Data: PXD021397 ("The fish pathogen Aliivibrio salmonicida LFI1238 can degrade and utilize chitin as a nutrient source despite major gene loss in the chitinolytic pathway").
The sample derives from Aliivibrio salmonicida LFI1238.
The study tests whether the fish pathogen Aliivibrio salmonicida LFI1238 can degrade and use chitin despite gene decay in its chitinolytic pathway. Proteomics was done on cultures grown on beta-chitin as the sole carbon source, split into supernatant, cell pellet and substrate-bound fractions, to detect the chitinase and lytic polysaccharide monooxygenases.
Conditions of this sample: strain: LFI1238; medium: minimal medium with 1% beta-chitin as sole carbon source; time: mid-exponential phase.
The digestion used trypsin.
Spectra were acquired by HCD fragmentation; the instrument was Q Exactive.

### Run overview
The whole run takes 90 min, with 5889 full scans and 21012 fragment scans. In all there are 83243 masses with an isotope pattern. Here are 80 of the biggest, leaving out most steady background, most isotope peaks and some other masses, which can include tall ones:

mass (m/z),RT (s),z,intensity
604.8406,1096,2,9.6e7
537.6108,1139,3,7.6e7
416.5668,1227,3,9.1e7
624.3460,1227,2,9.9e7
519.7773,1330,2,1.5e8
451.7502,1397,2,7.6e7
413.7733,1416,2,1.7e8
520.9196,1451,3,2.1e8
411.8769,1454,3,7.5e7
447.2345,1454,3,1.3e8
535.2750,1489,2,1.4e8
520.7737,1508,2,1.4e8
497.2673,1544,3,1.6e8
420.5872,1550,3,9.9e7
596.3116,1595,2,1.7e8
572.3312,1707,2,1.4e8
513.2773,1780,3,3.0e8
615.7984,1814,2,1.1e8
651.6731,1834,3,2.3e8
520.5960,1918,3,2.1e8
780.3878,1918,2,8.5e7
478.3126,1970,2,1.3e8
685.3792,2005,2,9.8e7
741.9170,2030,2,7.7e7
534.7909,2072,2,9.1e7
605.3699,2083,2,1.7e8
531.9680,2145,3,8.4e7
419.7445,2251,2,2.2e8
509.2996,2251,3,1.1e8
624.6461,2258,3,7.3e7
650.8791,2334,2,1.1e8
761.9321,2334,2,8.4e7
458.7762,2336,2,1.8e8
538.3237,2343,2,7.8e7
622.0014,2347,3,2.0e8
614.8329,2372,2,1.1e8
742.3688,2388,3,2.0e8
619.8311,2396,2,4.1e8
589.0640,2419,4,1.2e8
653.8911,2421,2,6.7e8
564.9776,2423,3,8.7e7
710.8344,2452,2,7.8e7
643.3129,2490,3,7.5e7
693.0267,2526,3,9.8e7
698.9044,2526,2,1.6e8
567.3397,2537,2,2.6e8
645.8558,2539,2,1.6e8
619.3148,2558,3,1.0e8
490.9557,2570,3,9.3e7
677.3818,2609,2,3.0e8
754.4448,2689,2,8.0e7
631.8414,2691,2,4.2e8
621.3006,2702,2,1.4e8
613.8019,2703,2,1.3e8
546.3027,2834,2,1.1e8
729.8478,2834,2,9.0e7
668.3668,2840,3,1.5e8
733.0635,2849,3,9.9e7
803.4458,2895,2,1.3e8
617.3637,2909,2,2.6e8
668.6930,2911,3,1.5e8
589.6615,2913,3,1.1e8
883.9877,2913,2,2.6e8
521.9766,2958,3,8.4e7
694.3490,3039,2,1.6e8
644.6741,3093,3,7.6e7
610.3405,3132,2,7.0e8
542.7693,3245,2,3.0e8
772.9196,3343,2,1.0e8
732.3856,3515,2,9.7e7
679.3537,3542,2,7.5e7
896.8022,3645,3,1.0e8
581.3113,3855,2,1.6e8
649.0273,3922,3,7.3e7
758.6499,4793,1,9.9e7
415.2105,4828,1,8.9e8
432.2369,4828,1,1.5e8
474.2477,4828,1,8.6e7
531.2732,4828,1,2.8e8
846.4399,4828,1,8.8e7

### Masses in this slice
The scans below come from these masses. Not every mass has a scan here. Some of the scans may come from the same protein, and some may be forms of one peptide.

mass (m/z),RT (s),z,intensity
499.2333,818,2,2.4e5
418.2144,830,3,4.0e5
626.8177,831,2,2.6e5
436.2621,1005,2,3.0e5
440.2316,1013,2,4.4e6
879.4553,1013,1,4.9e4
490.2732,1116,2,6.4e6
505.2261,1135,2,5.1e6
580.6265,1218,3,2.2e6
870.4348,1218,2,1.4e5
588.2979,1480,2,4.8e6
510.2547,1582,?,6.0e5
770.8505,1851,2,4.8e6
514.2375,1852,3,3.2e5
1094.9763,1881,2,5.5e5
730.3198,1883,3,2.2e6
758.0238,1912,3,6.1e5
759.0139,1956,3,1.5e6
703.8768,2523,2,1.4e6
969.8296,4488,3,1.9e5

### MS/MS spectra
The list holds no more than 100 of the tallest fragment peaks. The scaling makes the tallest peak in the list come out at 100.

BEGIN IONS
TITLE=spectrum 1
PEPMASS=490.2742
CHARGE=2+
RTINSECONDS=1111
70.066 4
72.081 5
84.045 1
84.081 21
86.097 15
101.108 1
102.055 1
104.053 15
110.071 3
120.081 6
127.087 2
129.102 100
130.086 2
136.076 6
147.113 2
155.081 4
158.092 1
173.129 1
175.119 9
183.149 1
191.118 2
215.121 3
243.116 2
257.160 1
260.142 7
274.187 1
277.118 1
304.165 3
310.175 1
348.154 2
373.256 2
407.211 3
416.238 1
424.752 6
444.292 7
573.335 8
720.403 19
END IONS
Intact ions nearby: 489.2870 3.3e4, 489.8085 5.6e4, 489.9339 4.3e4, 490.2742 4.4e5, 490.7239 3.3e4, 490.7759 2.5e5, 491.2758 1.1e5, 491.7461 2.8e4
Identified fragments: {"imm(K-NH3)": 84.081, "y(6)": 720.403, "imm(M)": 104.053, "y(1)": 175.119, "y(5)": 573.335, "y(4)": 444.292, "b(2)": 260.142, "imm(F)": 120.081, "y(7)^2": 424.752, "imm(V)": 72.081, "b(3)": 407.211, "b(2)-NH3": 243.116, "internal FEA": 348.154, "y(3)": 373.256, "y(7)-NH3^2": 416.238, "y(2)": 274.187, "imm(E-H2O)": 84.045, "y(2)-NH3": 257.160, "y(1)-NH3": 158.092, "imm(K)": 101.108, "imm(E)": 102.055}
Proposed sequence: MKFEAVVR - 0.99
Source protein: Large ribosomal subunit protein bL25 (rplY, B6EI32)

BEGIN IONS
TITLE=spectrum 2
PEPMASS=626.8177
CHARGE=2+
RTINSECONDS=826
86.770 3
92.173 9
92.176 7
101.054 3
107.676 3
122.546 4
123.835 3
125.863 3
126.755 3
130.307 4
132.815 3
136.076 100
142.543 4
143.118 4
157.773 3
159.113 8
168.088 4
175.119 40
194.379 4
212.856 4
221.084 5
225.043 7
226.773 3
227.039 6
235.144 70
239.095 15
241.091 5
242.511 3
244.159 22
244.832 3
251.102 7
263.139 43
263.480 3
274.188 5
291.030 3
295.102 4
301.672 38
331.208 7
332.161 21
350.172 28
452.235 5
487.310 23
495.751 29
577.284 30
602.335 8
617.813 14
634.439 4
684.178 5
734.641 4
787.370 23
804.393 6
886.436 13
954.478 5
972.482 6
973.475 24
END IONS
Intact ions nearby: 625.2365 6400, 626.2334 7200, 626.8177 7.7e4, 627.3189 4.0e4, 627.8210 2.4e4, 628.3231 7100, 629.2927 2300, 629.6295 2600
Identified fragments: {"imm(Y)": 136.076, "a(2)": 235.144, "b(2)": 263.139, "y(1)": 175.119, "y(5)^2": 301.672, "y(10)^2": 577.284, "y(9)^2": 495.751, "b(3)": 350.172, "y(9)-NH3": 973.475, "y(7)-NH3": 787.370, "y(4)": 487.310, "b(3)-H2O": 332.161, "precursor-H2O^2": 617.813, "y(8)-NH3": 886.436, "y(5)": 602.335, "internal YS": 251.102, "y(9)-H2O": 972.482, "y(7)": 804.393, "y(8)^2": 452.235, "y(2)": 274.188}
Proposed sequence: VYSVSDDGRVR - 0.99
Source protein: Lipoprotein (VSAL_I0919, B6EI93)

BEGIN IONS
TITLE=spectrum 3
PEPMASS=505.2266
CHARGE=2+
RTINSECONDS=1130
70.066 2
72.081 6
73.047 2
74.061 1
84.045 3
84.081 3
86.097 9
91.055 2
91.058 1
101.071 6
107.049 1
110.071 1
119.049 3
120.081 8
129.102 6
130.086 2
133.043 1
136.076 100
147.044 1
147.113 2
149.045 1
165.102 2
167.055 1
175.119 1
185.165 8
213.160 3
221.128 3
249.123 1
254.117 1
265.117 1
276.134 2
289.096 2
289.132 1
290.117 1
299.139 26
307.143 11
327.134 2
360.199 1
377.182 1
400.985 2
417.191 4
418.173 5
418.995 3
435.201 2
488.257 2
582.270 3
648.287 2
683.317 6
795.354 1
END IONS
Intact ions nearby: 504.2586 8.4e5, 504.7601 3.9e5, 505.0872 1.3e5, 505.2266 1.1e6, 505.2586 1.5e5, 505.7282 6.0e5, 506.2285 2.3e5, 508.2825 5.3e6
Identified fragments: {"imm(Y)": 136.076, "a(2)": 299.139, "y(2)": 307.143, "imm(F)": 120.081, "y(5)": 683.317, "y(1)-H2O": 129.102, "imm(Q)": 101.071, "y(3)-NH3": 418.173, "y(3)-H2O": 417.191, "y(4)": 582.270, "imm(Q-NH3)": 84.045, "imm(K-NH3)": 84.081, "internal TF-CO": 221.128, "b(2)": 327.134, "y(1)": 147.113, "y(3)": 435.201, "y(1)-NH3": 130.086, "internal QC(+57.02)": 289.096, "internal FQ": 276.134, "y(2)-H2O": 289.132, "imm(C(cam))": 133.043, "internal TF": 249.123, "imm(T)": 74.061, "y(2)-NH3": 290.117, "internal YT": 265.117, "internal TFQ": 377.182}
Proposed sequence: YYTFQC(+57.02)K - 0.99
Source protein: Lipoprotein (VSAL_I0919, B6EI93)
Probable second peptide in the scan: VLFC(+57.02)QGGAR, 2+, precursor 504.26. Ions: y(1) 175.119, b(2) 213.160, y(4) 360.199, y(5) 488.257, y(6) 648.287, y(7) 795.354

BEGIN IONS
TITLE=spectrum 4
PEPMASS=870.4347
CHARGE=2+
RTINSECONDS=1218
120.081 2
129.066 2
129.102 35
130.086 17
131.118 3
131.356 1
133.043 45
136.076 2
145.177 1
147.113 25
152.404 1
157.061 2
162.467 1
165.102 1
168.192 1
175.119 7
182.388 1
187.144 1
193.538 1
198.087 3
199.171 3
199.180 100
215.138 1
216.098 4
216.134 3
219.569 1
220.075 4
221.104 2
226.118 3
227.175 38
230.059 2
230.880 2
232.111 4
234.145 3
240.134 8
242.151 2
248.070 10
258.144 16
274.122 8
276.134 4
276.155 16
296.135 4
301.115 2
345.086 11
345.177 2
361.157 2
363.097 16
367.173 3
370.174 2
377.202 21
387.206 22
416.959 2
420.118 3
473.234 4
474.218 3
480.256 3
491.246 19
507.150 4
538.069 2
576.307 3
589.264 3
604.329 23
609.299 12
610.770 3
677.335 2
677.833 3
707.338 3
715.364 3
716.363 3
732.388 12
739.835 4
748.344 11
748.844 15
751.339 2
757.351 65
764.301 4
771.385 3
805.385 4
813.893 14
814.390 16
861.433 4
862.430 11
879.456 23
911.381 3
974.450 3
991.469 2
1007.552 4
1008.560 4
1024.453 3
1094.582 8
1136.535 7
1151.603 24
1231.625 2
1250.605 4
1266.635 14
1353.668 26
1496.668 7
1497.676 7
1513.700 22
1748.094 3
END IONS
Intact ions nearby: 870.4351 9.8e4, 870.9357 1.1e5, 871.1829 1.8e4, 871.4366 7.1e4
Identified fragments: {"a(2)": 199.180, "y(13)^2": 757.351, "imm(C(cam))": 133.043, "b(2)": 227.175, "y(1)-H2O": 129.102, "y(12)": 1353.668, "y(1)": 147.113, "y(10)": 1151.603, "y(5)": 604.329, "y(7)": 879.456, "b(3)": 387.206, "y(13)": 1513.700, "y(3)": 377.202, "y(4)": 491.246, "y(1)-NH3": 130.086, "y(2)-H2O": 258.144, "y(14)^2 13C": 814.390, "y(2)": 276.155, "internal C(+57.02)SD": 363.097, "y(13)-NH3^2": 748.844, "y(14)^2": 813.893, "y(11)": 1266.635, "y(6)": 732.388, "y(13)-H2O^2": 748.344, "internal C(+57.02)SD-H2O": 345.086, "y(7)-NH3": 862.430, "internal C(+57.02)S": 248.070, "y(9)": 1094.582, "internal IC(+57.02)": 274.122, "b(10)": 1136.535, "y(13)-NH3 13C": 1497.676, "y(13)-NH3": 1496.668, "internal FQ": 276.134, "y(14)-NH3^2": 805.385, "internal C(+57.02)S-CO": 220.075, "y(8) 13C": 1008.560, "y(4)-H2O": 473.234, "precursor-H2O^2": 861.433, "y(8)": 1007.552, "internal NT": 216.098, "y(4)-NH3": 474.218, "internal NT-H2O": 198.087, "y(12)^2 13C": 677.833, "internal C(+57.02)SDG": 420.118, "y(10)^2": 576.307, "y(6)-NH3": 715.364, "b(5)": 589.264, "internal SK": 216.134, "imm(F)": 120.081, "y(12)^2": 677.335, "internal C(+57.02)S-H2O": 230.059, "internal QL": 242.151}
Proposed sequence: IIC(+57.02)SDGSKFQLNTEK - 0.99
Source protein: Lipoprotein (VSAL_I0919, B6EI93)

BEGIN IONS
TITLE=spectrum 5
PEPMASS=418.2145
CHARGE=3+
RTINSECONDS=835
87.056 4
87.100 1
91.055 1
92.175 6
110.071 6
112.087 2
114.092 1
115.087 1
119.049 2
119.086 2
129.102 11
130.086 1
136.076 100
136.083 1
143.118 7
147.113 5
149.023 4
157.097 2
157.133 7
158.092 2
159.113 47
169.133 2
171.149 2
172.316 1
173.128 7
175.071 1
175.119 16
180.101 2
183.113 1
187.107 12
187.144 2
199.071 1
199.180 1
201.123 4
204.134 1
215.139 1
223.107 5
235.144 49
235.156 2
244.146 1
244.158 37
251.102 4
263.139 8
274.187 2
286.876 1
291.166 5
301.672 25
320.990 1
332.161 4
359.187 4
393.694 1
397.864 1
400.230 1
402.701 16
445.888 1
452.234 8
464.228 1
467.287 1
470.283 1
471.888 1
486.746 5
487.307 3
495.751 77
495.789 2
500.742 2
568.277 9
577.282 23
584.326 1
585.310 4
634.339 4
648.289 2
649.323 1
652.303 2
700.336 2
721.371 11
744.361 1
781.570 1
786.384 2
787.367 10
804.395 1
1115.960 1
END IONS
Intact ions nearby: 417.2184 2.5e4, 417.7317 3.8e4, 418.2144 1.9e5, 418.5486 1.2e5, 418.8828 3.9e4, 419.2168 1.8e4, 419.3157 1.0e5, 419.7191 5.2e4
The same neutral mass as scan 2, in a different charge state and at about the same time. Shared peaks include scan 2's y(1), y(2), y(4), y(5)^2, y(7), y(8)^2, y(9)^2 and y(10)^2.
Identified fragments: {"imm(Y)": 136.076, "y(9)^2": 495.751, "a(2)": 235.144, "internal SV-CO": 159.113, "y(4)^2": 244.158, "y(5)^2": 301.672, "y(10)^2": 577.282, "y(7)^2": 402.701, "y(1)": 175.119, "internal SV": 187.107, "y(7)-NH3": 787.367, "y(10)-H2O^2": 568.277, "y(8)^2": 452.234, "b(2)": 263.139, "y(9)-H2O^2": 486.746, "internal YS-CO": 223.107, "y(6)^2": 359.187, "internal YS": 251.102, "y(5)-NH3": 585.310, "b(3)-H2O": 332.161, "y(4)": 487.307, "y(7)-H2O": 786.384, "y(2)": 274.187, "y(1)-NH3": 158.092, "y(6)-NH3": 700.336, "imm(R-NH3)": 112.087, "y(7)": 804.395, "y(7)-H2O^2": 393.694, "y(4)-NH3": 470.283, "y(5)-H2O": 584.326}
Proposed sequence: VYSVSDDGRVR - 0.99
Source protein: Lipoprotein (VSAL_I0919, B6EI93)

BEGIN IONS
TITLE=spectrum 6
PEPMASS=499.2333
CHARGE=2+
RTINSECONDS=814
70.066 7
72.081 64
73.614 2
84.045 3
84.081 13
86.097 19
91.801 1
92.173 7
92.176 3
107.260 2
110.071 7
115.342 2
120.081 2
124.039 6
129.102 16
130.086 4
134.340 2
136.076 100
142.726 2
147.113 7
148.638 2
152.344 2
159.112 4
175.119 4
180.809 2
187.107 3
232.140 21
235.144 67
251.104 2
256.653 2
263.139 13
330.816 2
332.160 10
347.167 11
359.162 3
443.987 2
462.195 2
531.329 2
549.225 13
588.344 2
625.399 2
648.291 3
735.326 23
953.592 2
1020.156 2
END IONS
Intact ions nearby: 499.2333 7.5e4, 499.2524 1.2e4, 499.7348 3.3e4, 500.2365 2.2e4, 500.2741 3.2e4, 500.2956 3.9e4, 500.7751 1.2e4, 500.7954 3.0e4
Against scan 2, this peptide measures about 255.17 Da lighter. Recurring here: scan 2's b(2) and y(1). Moved by the same mass: that scan's y(4) to 232.140 (y(2) here), y(5) to 347.167 (y(3) here), y(7) to 549.225 (y(5) here).
Identified fragments: {"imm(Y)": 136.076, "a(2)": 235.144, "imm(V)": 72.081, "y(7)": 735.326, "y(2)": 232.140, "b(2)": 263.139, "y(5)": 549.225, "y(3)": 347.167, "b(3)-H2O": 332.160, "internal SV-CO": 159.112, "y(1)": 175.119, "y(6)": 648.291, "y(7)-H2O^2": 359.162, "internal SV": 187.107, "internal YS": 251.104, "y(4)": 462.195}
Proposed sequence: VYSVSDDGR - 0.99
Source protein: Lipoprotein (VSAL_I0919, B6EI93)

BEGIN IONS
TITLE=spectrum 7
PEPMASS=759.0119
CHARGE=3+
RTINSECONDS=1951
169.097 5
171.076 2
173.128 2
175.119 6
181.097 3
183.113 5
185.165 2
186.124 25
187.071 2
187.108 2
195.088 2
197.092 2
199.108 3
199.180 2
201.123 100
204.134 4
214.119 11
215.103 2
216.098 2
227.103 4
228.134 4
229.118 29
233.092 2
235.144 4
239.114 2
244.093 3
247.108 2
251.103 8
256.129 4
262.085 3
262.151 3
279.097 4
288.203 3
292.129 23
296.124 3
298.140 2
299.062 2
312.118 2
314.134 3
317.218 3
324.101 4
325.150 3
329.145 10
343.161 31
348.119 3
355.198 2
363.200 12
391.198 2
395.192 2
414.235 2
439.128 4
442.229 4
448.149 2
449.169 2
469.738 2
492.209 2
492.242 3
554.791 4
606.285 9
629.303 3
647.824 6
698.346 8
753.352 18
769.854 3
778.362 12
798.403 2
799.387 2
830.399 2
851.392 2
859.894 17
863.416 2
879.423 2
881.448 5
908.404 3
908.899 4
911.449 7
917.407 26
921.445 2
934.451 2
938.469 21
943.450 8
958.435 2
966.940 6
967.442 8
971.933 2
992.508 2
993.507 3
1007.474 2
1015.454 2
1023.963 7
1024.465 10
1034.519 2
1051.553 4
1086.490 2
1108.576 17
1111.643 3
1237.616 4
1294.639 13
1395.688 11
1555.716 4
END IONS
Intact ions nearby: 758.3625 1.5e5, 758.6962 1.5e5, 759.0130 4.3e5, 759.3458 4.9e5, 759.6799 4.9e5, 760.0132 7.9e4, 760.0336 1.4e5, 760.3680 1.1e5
Identified fragments: {"a(2)": 201.123, "b(3)": 343.161, "b(2)": 229.118, "y(16)^2": 917.407, "internal GK": 186.124, "y(8)": 938.469, "y(6)": 753.352, "y(10)": 1108.576, "y(15)^2": 859.894, "y(12)": 1294.639, "y(14)^2": 778.362, "y(3)": 363.200, "y(13)": 1395.688, "internal NV": 214.119, "y(18)^2 13C": 1024.465, "internal NVD": 329.145, "y(5)": 606.285, "internal DY-CO": 251.103, "y(17)^2 13C": 967.442, "y(13)^2": 698.346, "y(18)^2": 1023.963, "y(17)^2": 966.940, "y(12)^2": 647.824, "y(1)": 175.119, "y(7)": 881.448, "y(9)": 1051.553, "y(11)": 1237.616, "y(16)-NH3^2": 908.899, "internal DY": 279.097, "y(10)^2": 554.791, "y(14)": 1555.716, "internal DYC(+57.02)": 439.128, "b(4)": 442.229, "internal YC(+57.02)": 324.101, "internal IN": 228.134, "y(2)": 262.151, "y(14)-NH3^2": 769.854, "y(4)": 492.242, "b(3)-H2O": 325.150, "internal NE": 244.093, "y(16)-H2O^2": 908.404, "internal C(+57.02)T": 262.085, "y(18)-NH3^2": 1015.454, "a(4)": 414.235, "internal GE": 187.071, "internal C(+57.02)TGE": 448.149, "y(8)-NH3": 921.445, "internal NVDY": 492.209, "internal VD": 215.103, "internal VD-CO": 187.108, "y(8)^2": 469.738, "y(9)-NH3": 1034.519, "internal NE-CO": 216.098, "y(17)-NH3^2": 958.435}
Proposed sequence: DINVDYC(+57.02)TGEGLGKFNETSR - 0.99
Source protein: Lipoprotein (VSAL_I0919, B6EI93)

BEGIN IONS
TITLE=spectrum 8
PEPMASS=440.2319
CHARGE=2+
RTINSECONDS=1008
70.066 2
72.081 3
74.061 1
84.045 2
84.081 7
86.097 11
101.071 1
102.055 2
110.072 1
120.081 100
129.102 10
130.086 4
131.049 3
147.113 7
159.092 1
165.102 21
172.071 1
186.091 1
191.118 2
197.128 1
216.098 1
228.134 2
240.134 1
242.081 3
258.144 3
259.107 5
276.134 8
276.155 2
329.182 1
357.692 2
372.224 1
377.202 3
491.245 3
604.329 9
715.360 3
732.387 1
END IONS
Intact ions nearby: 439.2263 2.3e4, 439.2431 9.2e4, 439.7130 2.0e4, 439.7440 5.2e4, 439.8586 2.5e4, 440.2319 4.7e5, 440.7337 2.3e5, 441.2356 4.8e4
Against scan 4, the neutral mass is about 860.41 Da lighter. Shared peaks include scan 4's y(1), y(2), y(3), y(4), y(5) and y(6). Moved by the same mass: scan 4's b(10) to 276.134 (b(2) here).
Identified fragments: {"imm(F)": 120.081, "imm(L/I)": 86.097, "y(1)-H2O": 129.102, "y(5)": 604.329, "b(2)": 276.134, "y(1)": 147.113, "imm(K-NH3)": 84.081, "b(2)-NH3": 259.107, "y(1)-NH3": 130.086, "y(4)": 491.245, "y(3)": 377.202, "y(6)-NH3": 715.360, "y(2)-H2O": 258.144, "y(6)-H2O^2": 357.692, "internal LN": 228.134, "imm(E)": 102.055, "imm(E-H2O)": 84.045, "y(2)": 276.155, "internal NT": 216.098, "internal LNT": 329.182, "imm(Q)": 101.071, "y(6)": 732.387, "imm(T)": 74.061}
Proposed sequence: FQLNTEK - 0.99
Source protein: Lipoprotein (VSAL_I0919, B6EI93)

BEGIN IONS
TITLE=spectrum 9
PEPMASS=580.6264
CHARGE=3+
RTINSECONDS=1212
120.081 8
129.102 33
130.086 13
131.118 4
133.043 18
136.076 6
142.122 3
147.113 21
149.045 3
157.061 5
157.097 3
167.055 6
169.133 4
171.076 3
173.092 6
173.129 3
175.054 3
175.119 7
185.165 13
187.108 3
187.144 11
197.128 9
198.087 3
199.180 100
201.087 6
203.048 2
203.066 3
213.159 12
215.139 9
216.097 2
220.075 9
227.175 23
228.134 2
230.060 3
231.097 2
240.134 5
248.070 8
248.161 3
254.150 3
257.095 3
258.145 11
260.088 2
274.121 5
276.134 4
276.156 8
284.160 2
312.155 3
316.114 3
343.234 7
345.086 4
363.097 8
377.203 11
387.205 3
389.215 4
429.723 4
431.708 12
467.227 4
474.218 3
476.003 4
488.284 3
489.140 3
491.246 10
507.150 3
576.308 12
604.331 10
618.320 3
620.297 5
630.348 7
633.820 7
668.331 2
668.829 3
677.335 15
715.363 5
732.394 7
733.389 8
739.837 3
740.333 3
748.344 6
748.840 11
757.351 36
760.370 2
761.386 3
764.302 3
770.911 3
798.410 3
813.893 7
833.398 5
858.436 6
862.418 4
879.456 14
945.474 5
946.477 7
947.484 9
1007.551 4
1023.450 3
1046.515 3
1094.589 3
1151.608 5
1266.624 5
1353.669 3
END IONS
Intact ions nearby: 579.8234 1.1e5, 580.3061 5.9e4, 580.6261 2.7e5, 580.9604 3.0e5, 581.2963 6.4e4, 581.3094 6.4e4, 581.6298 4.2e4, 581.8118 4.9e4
The same neutral mass as scan 4, at another charge and at about the same time. Shared peaks include that scan's y(9), y(10), y(10)^2, y(11), y(12), y(12)^2, y(13)^2 and y(14)^2.
Identified fragments: {"a(2)": 199.180, "y(13)^2": 757.351, "y(1)-H2O": 129.102, "b(2)": 227.175, "y(1)": 147.113, "imm(C(cam))": 133.043, "y(12)^2": 677.335, "y(7)": 879.456, "y(1)-NH3": 130.086, "y(10)^2": 576.308, "y(3)": 377.203, "y(2)-H2O": 258.145, "y(13)-NH3^2": 748.840, "y(4)": 491.246, "y(5)": 604.331, "internal C(+57.02)S-CO": 220.075, "internal C(+57.02)S": 248.070, "internal C(+57.02)SD": 363.097, "y(2)": 276.156, "imm(F)": 120.081, "y(14)^2": 813.893, "y(6)": 732.394, "y(11)^2": 633.820, "y(13)-H2O^2": 748.344, "y(6)-NH3": 715.363, "internal IC(+57.02)": 274.121, "y(11)": 1266.624, "y(10)": 1151.608, "y(8)": 1007.551, "internal FQ": 276.134, "internal C(+57.02)SD-H2O": 345.086, "y(12)": 1353.669, "b(3)": 387.205, "y(12)-H2O^2 13C": 668.829, "y(9)": 1094.589, "internal SD": 203.066, "internal C(+57.02)S-H2O": 230.060, "y(4)-NH3": 474.218, "internal NT-H2O": 198.087, "internal TE": 231.097, "internal SDG": 260.088, "internal NT": 216.097, "y(12)-H2O^2": 668.331, "internal LN": 228.134}
Proposed sequence: IIC(+57.02)SDGSKFQLNTEK - 0.99
Source protein: Lipoprotein (VSAL_I0919, B6EI93)
Probable second peptide in the scan: VLITEDVNQK, 2+, precursor 579.82. Ions: b(2) 213.159, y(3) 389.215, y(4) 488.284, y(7) 833.398, y(8) 946.477

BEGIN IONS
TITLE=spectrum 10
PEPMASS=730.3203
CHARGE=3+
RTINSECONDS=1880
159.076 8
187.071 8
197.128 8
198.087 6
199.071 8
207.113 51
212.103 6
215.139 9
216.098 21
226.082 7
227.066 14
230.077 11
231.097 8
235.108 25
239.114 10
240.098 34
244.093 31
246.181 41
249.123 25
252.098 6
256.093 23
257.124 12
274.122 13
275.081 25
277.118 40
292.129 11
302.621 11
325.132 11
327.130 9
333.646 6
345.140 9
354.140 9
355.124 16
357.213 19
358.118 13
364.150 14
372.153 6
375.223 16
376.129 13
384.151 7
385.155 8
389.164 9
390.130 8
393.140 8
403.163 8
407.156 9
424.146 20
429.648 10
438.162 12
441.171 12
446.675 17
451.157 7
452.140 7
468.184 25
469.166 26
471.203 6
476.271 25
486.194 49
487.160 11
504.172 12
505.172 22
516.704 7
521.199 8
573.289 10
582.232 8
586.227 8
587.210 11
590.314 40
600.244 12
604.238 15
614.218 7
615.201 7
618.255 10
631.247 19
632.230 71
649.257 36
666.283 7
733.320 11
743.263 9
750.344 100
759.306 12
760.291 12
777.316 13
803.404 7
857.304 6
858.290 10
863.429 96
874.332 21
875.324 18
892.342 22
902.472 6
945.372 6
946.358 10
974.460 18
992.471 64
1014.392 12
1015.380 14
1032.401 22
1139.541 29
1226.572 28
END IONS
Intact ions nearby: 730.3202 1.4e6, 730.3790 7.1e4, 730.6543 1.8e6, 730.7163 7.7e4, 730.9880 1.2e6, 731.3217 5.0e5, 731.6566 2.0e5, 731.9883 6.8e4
Identified fragments: {"y(6)": 750.344, "y(7)": 863.429, "b(5)-NH3": 632.230, "y(8)": 992.471, "internal SF-CO": 207.113, "b(4)": 486.194, "y(2)": 246.181, "internal FE": 277.118, "y(5)": 590.314, "b(5)": 649.257, "b(2)-NH3": 240.098, "internal QD": 244.093, "y(9)": 1139.541, "y(10)": 1226.572, "b(4)-NH3": 469.166, "internal C(+57.02)N": 275.081, "y(4)": 476.271, "internal FE-CO": 249.123, "b(4)-H2O": 468.184, "internal SF": 235.108, "b(9)-H2O": 1032.401, "b(7)": 892.342, "internal C(+57.02)NTE": 505.172, "b(7)-H2O": 874.332, "internal NT": 216.098, "b(5)-H2O": 631.247, "y(3)-H2O": 357.213, "y(8)-H2O": 974.460, "b(7)-NH3": 875.324, "b(3)-NH3": 355.124, "y(3)": 375.223, "internal SFE": 364.150, "internal C(+57.02)NT": 376.129, "internal LC(+57.02)": 274.122, "internal C(+57.02)NT-H2O": 358.118, "b(6)": 777.316, "b(6)-NH3": 760.291, "b(6)-H2O": 759.306, "b(2)": 257.124, "internal DN": 230.077, "y(6)-NH3": 733.320, "internal YQ": 292.129, "b(2)-H2O": 239.114, "b(8)-NH3": 946.358, "y(5)-NH3": 573.289, "internal NTE-H2O": 327.130, "b(3)-H2O": 354.140, "internal NTE": 345.140, "internal YQD": 407.156, "internal QDNY": 521.199, "internal DNY": 393.140, "internal TE": 231.097, "internal AS": 159.076, "internal ELC(+57.02)-H2O": 385.155, "internal DA": 187.071, "internal ELC(+57.02)": 403.163, "internal NT-H2O": 198.087, "b(8)-H2O": 945.372, "b(3)": 372.153}
Proposed sequence: QQDNYQDASFELC(+57.02)NTEVK - 0.99
Source protein: Lipoprotein (VSAL_I0919, B6EI93)

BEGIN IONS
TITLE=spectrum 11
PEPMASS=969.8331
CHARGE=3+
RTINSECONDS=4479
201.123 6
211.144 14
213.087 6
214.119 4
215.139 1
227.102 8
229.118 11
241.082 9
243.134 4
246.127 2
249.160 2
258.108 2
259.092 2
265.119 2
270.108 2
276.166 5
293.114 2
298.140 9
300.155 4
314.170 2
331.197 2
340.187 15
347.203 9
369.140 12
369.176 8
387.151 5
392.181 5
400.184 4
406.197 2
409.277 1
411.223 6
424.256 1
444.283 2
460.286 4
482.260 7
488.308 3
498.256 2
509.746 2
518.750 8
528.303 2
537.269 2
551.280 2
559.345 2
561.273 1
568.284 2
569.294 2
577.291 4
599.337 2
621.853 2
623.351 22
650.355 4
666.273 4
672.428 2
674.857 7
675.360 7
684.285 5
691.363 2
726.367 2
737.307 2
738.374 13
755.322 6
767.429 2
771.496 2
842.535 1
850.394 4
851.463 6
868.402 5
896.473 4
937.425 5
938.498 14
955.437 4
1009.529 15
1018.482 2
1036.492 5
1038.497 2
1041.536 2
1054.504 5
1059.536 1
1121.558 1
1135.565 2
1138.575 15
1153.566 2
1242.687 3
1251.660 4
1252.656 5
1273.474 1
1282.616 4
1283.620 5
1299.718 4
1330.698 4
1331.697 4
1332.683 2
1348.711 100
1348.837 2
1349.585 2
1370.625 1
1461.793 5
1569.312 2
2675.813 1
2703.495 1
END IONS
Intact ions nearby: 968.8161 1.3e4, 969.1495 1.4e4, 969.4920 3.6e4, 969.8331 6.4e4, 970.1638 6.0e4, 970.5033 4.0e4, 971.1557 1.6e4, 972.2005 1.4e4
Identified fragments: {"y(12)": 1348.711, "y(5)": 623.351, "y(10)": 1138.575, "internal PLE": 340.187, "y(9)": 1009.529, "internal IP": 211.144, "y(8)": 938.498, "y(6)": 738.374, "b(3)-H2O": 369.140, "internal VE": 229.118, "b(2)-H2O": 241.082, "y(3)": 347.203, "internal PEA": 298.140, "internal PEAA": 369.176, "internal PE": 227.102, "internal PEAAL": 482.260, "y(12)^2 13C": 675.360, "y(12)^2": 674.857, "b(7)": 755.322, "y(7)": 851.463, "internal PLEA": 411.223, "internal LS": 201.123, "y(2)": 276.166, "b(8)": 868.402, "b(10)": 1054.504, "b(9)-H2O": 937.425, "b(3)": 387.151, "y(13)": 1461.793, "b(10)-H2O": 1036.492, "internal VEY": 392.181, "y(11) 13C": 1252.656, "b(6)": 684.285, "b(12) 13C": 1283.620, "b(12)": 1282.616, "b(6)-H2O": 666.273, "y(12)-H2O 13C": 1331.697, "y(4)": 460.286, "y(12)-H2O": 1330.698, "y(11)": 1251.660, "internal LE": 243.134, "b(9)": 955.437, "b(8)-H2O": 850.394, "b(7)-H2O": 737.307, "internal PEAALS": 569.294, "internal EQ": 258.108, "b(2)": 259.092, "b(11)": 1153.566, "internal LEA": 314.170, "internal EY-CO": 265.119, "internal PLEAS": 498.256, "b(11)-H2O": 1135.565, "internal EY": 293.114, "internal EYI": 406.197, "internal LE-CO": 215.139, "y(10)-NH3": 1121.558, "y(10)-NH3^2": 561.273}
Proposed sequence: EEQPEAALSVVEYIPLEASIDYLATR isolated at M+1 - 0.90
Source protein: Type IV pilus, mannose-sensitive hemagglutinin D (MSHN) (mshN, B6EM75)

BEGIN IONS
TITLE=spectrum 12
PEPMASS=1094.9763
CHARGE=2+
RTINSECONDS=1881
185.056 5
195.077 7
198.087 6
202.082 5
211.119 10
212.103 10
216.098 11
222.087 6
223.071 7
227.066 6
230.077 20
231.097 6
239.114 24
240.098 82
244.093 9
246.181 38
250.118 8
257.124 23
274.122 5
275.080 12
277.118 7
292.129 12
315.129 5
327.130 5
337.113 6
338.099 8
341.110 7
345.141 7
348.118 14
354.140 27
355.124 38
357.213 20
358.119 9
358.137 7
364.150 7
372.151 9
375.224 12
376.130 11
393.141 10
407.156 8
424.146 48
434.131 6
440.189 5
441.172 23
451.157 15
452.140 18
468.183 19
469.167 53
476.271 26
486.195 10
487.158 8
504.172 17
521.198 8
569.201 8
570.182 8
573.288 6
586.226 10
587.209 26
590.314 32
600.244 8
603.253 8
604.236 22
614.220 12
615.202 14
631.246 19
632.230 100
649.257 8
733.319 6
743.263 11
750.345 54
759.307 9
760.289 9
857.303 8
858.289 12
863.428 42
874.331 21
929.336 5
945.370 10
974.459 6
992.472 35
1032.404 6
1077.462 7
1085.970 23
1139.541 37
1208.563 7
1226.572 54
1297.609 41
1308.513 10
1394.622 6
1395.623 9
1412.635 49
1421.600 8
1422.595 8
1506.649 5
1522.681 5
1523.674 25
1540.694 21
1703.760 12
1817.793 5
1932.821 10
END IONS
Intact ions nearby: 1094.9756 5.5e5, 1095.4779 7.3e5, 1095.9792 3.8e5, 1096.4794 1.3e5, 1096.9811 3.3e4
The same neutral mass as scan 10, in a different charge state and at about the same time. Recurring here: scan 10's y(3), y(4), y(5), y(6), y(7), y(8), y(9) and y(10).
Identified fragments: {"b(5)-NH3": 632.230, "b(2)-NH3": 240.098, "y(6)": 750.345, "y(10)": 1226.572, "b(4)-NH3": 469.167, "y(12)": 1412.635, "y(7)": 863.428, "y(11)": 1297.609, "y(2)": 246.181, "b(3)-NH3": 355.124, "y(9)": 1139.541, "y(8)": 992.472, "y(5)": 590.314, "b(3)-H2O": 354.140, "y(4)": 476.271, "y(13)-NH3": 1523.674, "b(2)-H2O": 239.114, "precursor-H2O^2": 1085.970, "b(2)": 257.124, "b(7)-H2O": 874.331, "y(13)": 1540.694, "y(3)-H2O": 357.213, "internal DN": 230.077, "b(5)-H2O": 631.246, "b(4)-H2O": 468.183, "internal C(+57.02)N": 275.080, "y(14)": 1703.760, "y(3)": 375.224, "internal YQ": 292.129, "internal NT": 216.098, "internal C(+57.02)NT": 376.130, "b(11)-H2O": 1308.513, "internal DNY": 393.141, "b(4)": 486.195, "y(16)": 1932.821, "b(8)-H2O": 945.370, "b(6)-H2O": 759.307, "b(6)-NH3": 760.289, "internal QD": 244.093, "b(3)": 372.151, "y(12)-H2O 13C": 1395.623, "internal C(+57.02)NT-H2O": 358.119, "b(5)": 649.257, "b(12)-H2O 13C": 1422.595, "internal YQD": 407.156, "internal QDNY": 521.198, "b(12)-H2O": 1421.600, "internal QDN": 358.137, "internal SFE": 364.150, "internal FE": 277.118, "y(10)-H2O": 1208.563, "internal NTE": 345.141, "b(9)-H2O": 1032.404, "y(6)-NH3": 733.319, "y(12)-H2O": 1394.622, "y(5)-NH3": 573.288, "internal NT-H2O": 198.087, "y(8)-H2O": 974.459, "internal TE": 231.097, "internal LC(+57.02)": 274.122, "y(13)-H2O": 1522.681, "internal DN-CO": 202.082, "internal QDA": 315.129, "y(15)": 1817.793, "internal NTE-H2O": 327.130}
Proposed sequence: QQDNYQDASFELC(+57.02)NTEVK - 0.99
Source protein: Lipoprotein (VSAL_I0919, B6EI93)

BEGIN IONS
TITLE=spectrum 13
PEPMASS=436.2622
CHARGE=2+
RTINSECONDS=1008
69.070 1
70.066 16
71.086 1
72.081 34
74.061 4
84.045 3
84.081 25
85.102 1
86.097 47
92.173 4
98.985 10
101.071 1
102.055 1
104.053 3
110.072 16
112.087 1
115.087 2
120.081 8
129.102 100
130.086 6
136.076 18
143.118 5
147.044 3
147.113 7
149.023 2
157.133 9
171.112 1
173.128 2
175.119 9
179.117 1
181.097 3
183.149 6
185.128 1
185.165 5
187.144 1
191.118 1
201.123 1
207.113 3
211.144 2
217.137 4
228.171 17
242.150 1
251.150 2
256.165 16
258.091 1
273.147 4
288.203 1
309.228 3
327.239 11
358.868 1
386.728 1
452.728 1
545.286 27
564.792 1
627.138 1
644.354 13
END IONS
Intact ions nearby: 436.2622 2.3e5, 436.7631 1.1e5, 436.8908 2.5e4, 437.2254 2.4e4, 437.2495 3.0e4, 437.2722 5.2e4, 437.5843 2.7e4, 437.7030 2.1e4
Identified fragments: {"imm(L/I)": 86.097, "imm(V)": 72.081, "y(4)": 545.286, "imm(K-NH3)": 84.081, "b(2)": 228.171, "imm(P)": 70.066, "y(5)": 644.354, "b(3)": 327.239, "y(1)": 175.119, "y(4)^2": 273.147, "b(3)-H2O": 309.228, "b(2)-NH3": 211.144, "imm(R-NH3)": 112.087, "y(2)": 288.203, "y(6)^2": 386.728}
Proposed sequence: VKVPC(+57.02)LR - 0.99
Source protein: Glutaredoxin (VSAL_II0816, B6ES84)

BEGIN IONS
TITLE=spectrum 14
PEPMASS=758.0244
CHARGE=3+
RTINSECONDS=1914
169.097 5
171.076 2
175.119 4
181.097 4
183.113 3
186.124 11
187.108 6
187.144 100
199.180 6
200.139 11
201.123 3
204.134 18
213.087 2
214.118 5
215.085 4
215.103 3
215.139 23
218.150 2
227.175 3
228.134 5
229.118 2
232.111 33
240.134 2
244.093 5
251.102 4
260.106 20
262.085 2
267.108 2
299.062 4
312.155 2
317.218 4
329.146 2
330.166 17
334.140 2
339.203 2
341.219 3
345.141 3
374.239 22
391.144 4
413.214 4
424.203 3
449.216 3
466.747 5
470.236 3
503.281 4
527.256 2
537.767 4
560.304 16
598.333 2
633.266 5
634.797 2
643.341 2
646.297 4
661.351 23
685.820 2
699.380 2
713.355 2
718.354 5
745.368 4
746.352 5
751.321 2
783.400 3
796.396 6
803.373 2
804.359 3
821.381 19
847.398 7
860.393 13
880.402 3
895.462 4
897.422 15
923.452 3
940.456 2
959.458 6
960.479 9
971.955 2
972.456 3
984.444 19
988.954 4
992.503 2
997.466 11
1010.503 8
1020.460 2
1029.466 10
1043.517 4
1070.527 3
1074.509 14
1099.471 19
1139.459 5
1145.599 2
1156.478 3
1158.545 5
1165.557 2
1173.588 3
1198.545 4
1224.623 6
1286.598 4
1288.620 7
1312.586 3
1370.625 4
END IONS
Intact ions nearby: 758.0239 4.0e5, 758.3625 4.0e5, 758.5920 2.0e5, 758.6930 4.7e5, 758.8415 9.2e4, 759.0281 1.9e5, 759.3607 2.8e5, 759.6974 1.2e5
Identified fragments: {"a(2)": 187.144, "y(7)": 661.351, "b(2)": 215.139, "y(4)": 374.239, "y(8)": 821.381, "y(10)": 1099.471, "y(9)": 984.444, "y(2)": 204.134, "b(3)": 330.166, "y(6)": 560.304, "y(18)-CH4SO^2": 997.466, "internal IN-CO": 200.139, "y(2)-H2O": 186.124, "y(18)^2": 1029.466, "b(8)": 960.479, "b(11)": 1288.620, "b(7)": 847.398, "b(11)-CH4SO": 1224.623, "y(2)-NH3": 187.108, "internal IN": 228.134, "internal NV": 214.118, "internal GEG": 244.093, "y(5)": 503.281, "y(3)": 317.218, "y(11)": 1198.545, "b(9)^2": 537.767, "b(7)-CH4SO": 783.400, "b(7)^2": 424.203, "y(17)^2 13C": 972.456, "b(10)": 1173.588, "internal DV": 215.103, "internal LD-CO": 201.123, "y(8)-NH3": 804.359, "y(12)": 1312.586, "internal TGEG": 345.141, "internal C(+57.02)T": 262.085, "y(7)-H2O": 643.341, "internal LD": 229.118, "internal NVD": 329.146, "y(18)-H2O^2": 1020.460, "a(10)": 1145.599, "y(8)-H2O": 803.373, "y(17)^2": 971.955, "b(3)-H2O": 312.155}
Proposed sequence: TLDVM(+15.99)RDINVDYC(+57.02)TGEGLGK - 0.99
Source protein: Lipoprotein (VSAL_I0919, B6EI93)

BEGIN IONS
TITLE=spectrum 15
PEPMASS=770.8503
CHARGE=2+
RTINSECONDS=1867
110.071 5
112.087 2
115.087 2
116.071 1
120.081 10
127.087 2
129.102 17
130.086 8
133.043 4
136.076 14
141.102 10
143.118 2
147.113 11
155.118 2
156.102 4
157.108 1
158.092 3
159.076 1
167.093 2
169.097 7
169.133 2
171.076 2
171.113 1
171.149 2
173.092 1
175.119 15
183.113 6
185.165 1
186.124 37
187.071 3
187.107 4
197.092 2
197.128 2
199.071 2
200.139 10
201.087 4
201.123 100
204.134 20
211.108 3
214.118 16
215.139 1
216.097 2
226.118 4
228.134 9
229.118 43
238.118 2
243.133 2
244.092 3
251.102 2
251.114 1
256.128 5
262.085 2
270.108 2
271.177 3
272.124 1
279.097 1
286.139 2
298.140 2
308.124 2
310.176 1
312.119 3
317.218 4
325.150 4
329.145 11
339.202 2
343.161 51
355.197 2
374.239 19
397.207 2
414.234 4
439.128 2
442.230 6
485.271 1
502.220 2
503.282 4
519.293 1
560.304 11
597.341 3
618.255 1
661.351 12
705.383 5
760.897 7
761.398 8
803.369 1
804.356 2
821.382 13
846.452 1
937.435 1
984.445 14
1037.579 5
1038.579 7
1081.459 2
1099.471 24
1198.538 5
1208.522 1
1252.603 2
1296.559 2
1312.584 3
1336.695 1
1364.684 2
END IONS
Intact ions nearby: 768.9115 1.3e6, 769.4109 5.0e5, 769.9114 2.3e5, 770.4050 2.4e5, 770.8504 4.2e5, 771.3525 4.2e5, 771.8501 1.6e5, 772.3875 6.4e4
Compared with scan 7, this peptide measures about 734.33 Da lighter. The peaks in common include scan 7's b(2), b(3) and b(4). Moved by the same mass: scan 7's y(8) to 204.134 (y(2) here), y(9) to 317.218 (y(3) here), y(10) to 374.239 (y(4) here), y(11) to 503.282 (y(5) here), y(12) to 560.304 (y(6) here).
Identified fragments: {"a(2)": 201.123, "b(3)": 343.161, "b(2)": 229.118, "y(2)-H2O": 186.124, "y(10)": 1099.471, "y(2)": 204.134, "y(4)": 374.239, "y(1)-H2O": 129.102, "internal NV": 214.118, "imm(Y)": 136.076, "y(9)": 984.445, "y(8)": 821.382, "y(7)": 661.351, "internal NVD": 329.145, "y(6)": 560.304, "y(1)": 147.113, "internal IN-CO": 200.139, "internal IN": 228.134, "y(1)-NH3": 130.086, "b(4)": 442.230, "y(11)": 1198.538, "y(2)-NH3": 187.107, "y(3)": 317.218, "a(4)": 414.234, "imm(C(cam))": 133.043, "b(3)-H2O": 325.150, "y(5)": 503.282, "y(12)": 1312.584, "internal GEG": 244.092, "internal GE": 187.071, "b(2)-H2O": 211.108, "y(10)-H2O": 1081.459, "internal GL-CO": 143.118, "internal DYC(+57.02)": 439.128, "internal DY-CO": 251.102, "internal C(+57.02)T": 262.085, "y(8)-NH3": 804.356, "internal GL": 171.113, "y(8)-H2O": 803.369, "internal DY": 279.097, "y(5)-H2O": 485.271, "internal TG": 159.076}
Proposed sequence: DINVDYC(+57.02)TGEGLGK - 0.99
Source protein: Lipoprotein (VSAL_I0919, B6EI93)

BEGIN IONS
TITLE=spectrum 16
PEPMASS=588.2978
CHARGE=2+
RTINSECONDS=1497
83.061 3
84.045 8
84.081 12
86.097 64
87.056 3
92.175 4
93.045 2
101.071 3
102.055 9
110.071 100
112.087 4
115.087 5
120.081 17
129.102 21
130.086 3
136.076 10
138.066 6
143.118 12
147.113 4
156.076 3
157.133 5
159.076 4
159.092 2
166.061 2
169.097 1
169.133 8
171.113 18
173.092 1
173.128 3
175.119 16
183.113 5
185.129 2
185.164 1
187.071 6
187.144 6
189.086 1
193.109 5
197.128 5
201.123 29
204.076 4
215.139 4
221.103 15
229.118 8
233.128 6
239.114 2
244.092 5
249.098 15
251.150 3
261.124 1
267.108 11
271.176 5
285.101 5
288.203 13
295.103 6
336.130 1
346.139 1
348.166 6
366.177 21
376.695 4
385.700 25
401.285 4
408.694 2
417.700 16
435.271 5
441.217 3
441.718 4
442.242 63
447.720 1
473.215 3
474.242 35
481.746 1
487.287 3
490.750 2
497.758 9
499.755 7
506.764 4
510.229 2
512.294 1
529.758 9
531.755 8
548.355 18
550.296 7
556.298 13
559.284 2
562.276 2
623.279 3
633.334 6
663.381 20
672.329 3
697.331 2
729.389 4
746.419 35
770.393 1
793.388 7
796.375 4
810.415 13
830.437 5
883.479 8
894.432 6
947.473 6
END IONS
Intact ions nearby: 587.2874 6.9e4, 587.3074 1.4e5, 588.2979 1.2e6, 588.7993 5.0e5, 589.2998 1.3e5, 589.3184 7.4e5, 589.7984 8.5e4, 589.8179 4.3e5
Identified fragments: {"imm(H)": 110.071, "imm(L/I)": 86.097, "y(7)-CH4SO^2": 442.242, "y(7)^2": 474.242, "y(6)-CH4SO": 746.419, "a(2)": 201.123, "b(3)": 366.177, "y(5)": 663.381, "y(4)": 548.355, "imm(F)": 120.081, "internal EH-H2O": 249.098, "y(2)": 288.203, "y(6)": 810.415, "precursor-CH4SO^2": 556.298, "internal EH": 267.108, "y(8)-H2O^2": 529.758, "imm(E)": 102.055, "b(2)": 229.118, "y(7)-CH4SO": 883.479, "imm(E-H2O)": 84.045, "y(6)-NH3": 793.388, "b(3)-H2O": 348.166, "y(7)": 947.473, "internal HM(+15.99)": 285.101, "y(2)-NH3": 271.176, "y(3)": 401.285, "imm(R-NH3)": 112.087, "internal EH-CO": 239.114}
Proposed sequence: VEHM(+15.99)DFIRI - 0.99
Source protein: Large ribosomal subunit protein bL25 (rplY, B6EI32)

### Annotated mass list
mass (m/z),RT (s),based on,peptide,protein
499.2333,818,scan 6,VYSVSDDGR,Lipoprotein (B6EI93)
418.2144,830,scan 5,VYSVSDDGRVR,Lipoprotein (B6EI93)
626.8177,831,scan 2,VYSVSDDGRVR,Lipoprotein (B6EI93)
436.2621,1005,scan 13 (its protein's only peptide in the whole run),VKVPC(+57.02)LR,Glutaredoxin (B6ES84) (rests on one peptide)
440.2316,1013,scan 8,FQLNTEK,Lipoprotein (B6EI93)
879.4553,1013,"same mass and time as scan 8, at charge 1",FQLNTEK,Lipoprotein (B6EI93)
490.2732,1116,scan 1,MKFEAVVR,rplY
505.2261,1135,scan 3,YYTFQC(+57.02)K,Lipoprotein (B6EI93)
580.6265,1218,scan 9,IIC(+57.02)SDGSKFQLNTEK,Lipoprotein (B6EI93)
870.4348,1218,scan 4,IIC(+57.02)SDGSKFQLNTEK,Lipoprotein (B6EI93)
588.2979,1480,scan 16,VEHM(+15.99)DFIRI,rplY
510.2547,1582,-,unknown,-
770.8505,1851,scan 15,DINVDYC(+57.02)TGEGLGK,Lipoprotein (B6EI93)
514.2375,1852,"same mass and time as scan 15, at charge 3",DINVDYC(+57.02)TGEGLGK,Lipoprotein (B6EI93)
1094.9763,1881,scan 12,QQDNYQDASFELC(+57.02)NTEVK,Lipoprotein (B6EI93)
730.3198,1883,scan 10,QQDNYQDASFELC(+57.02)NTEVK,Lipoprotein (B6EI93)
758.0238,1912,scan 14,TLDVM(+15.99)RDINVDYC(+57.02)TGEGLGK,Lipoprotein (B6EI93)
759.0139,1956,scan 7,DINVDYC(+57.02)TGEGLGKFNETSR,Lipoprotein (B6EI93)
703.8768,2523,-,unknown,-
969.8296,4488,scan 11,EEQPEAALSVVEYIPLEASIDYLATR isolated at M+1,mshN

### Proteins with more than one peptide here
- Scans 1 and 16: 2 peptides of Large ribosomal subunit protein bL25 (rplY, B6EI32). These scans cover residues 1-8 and 84-92 of its 92 residues.
- Scans 2, 3, 4, 5, 6, 7, 8, 9, 10, 12, 14 and 15: 9 peptides of Lipoprotein (VSAL_I0919, B6EI93). These scans cover residues 23-99 of its 108 residues.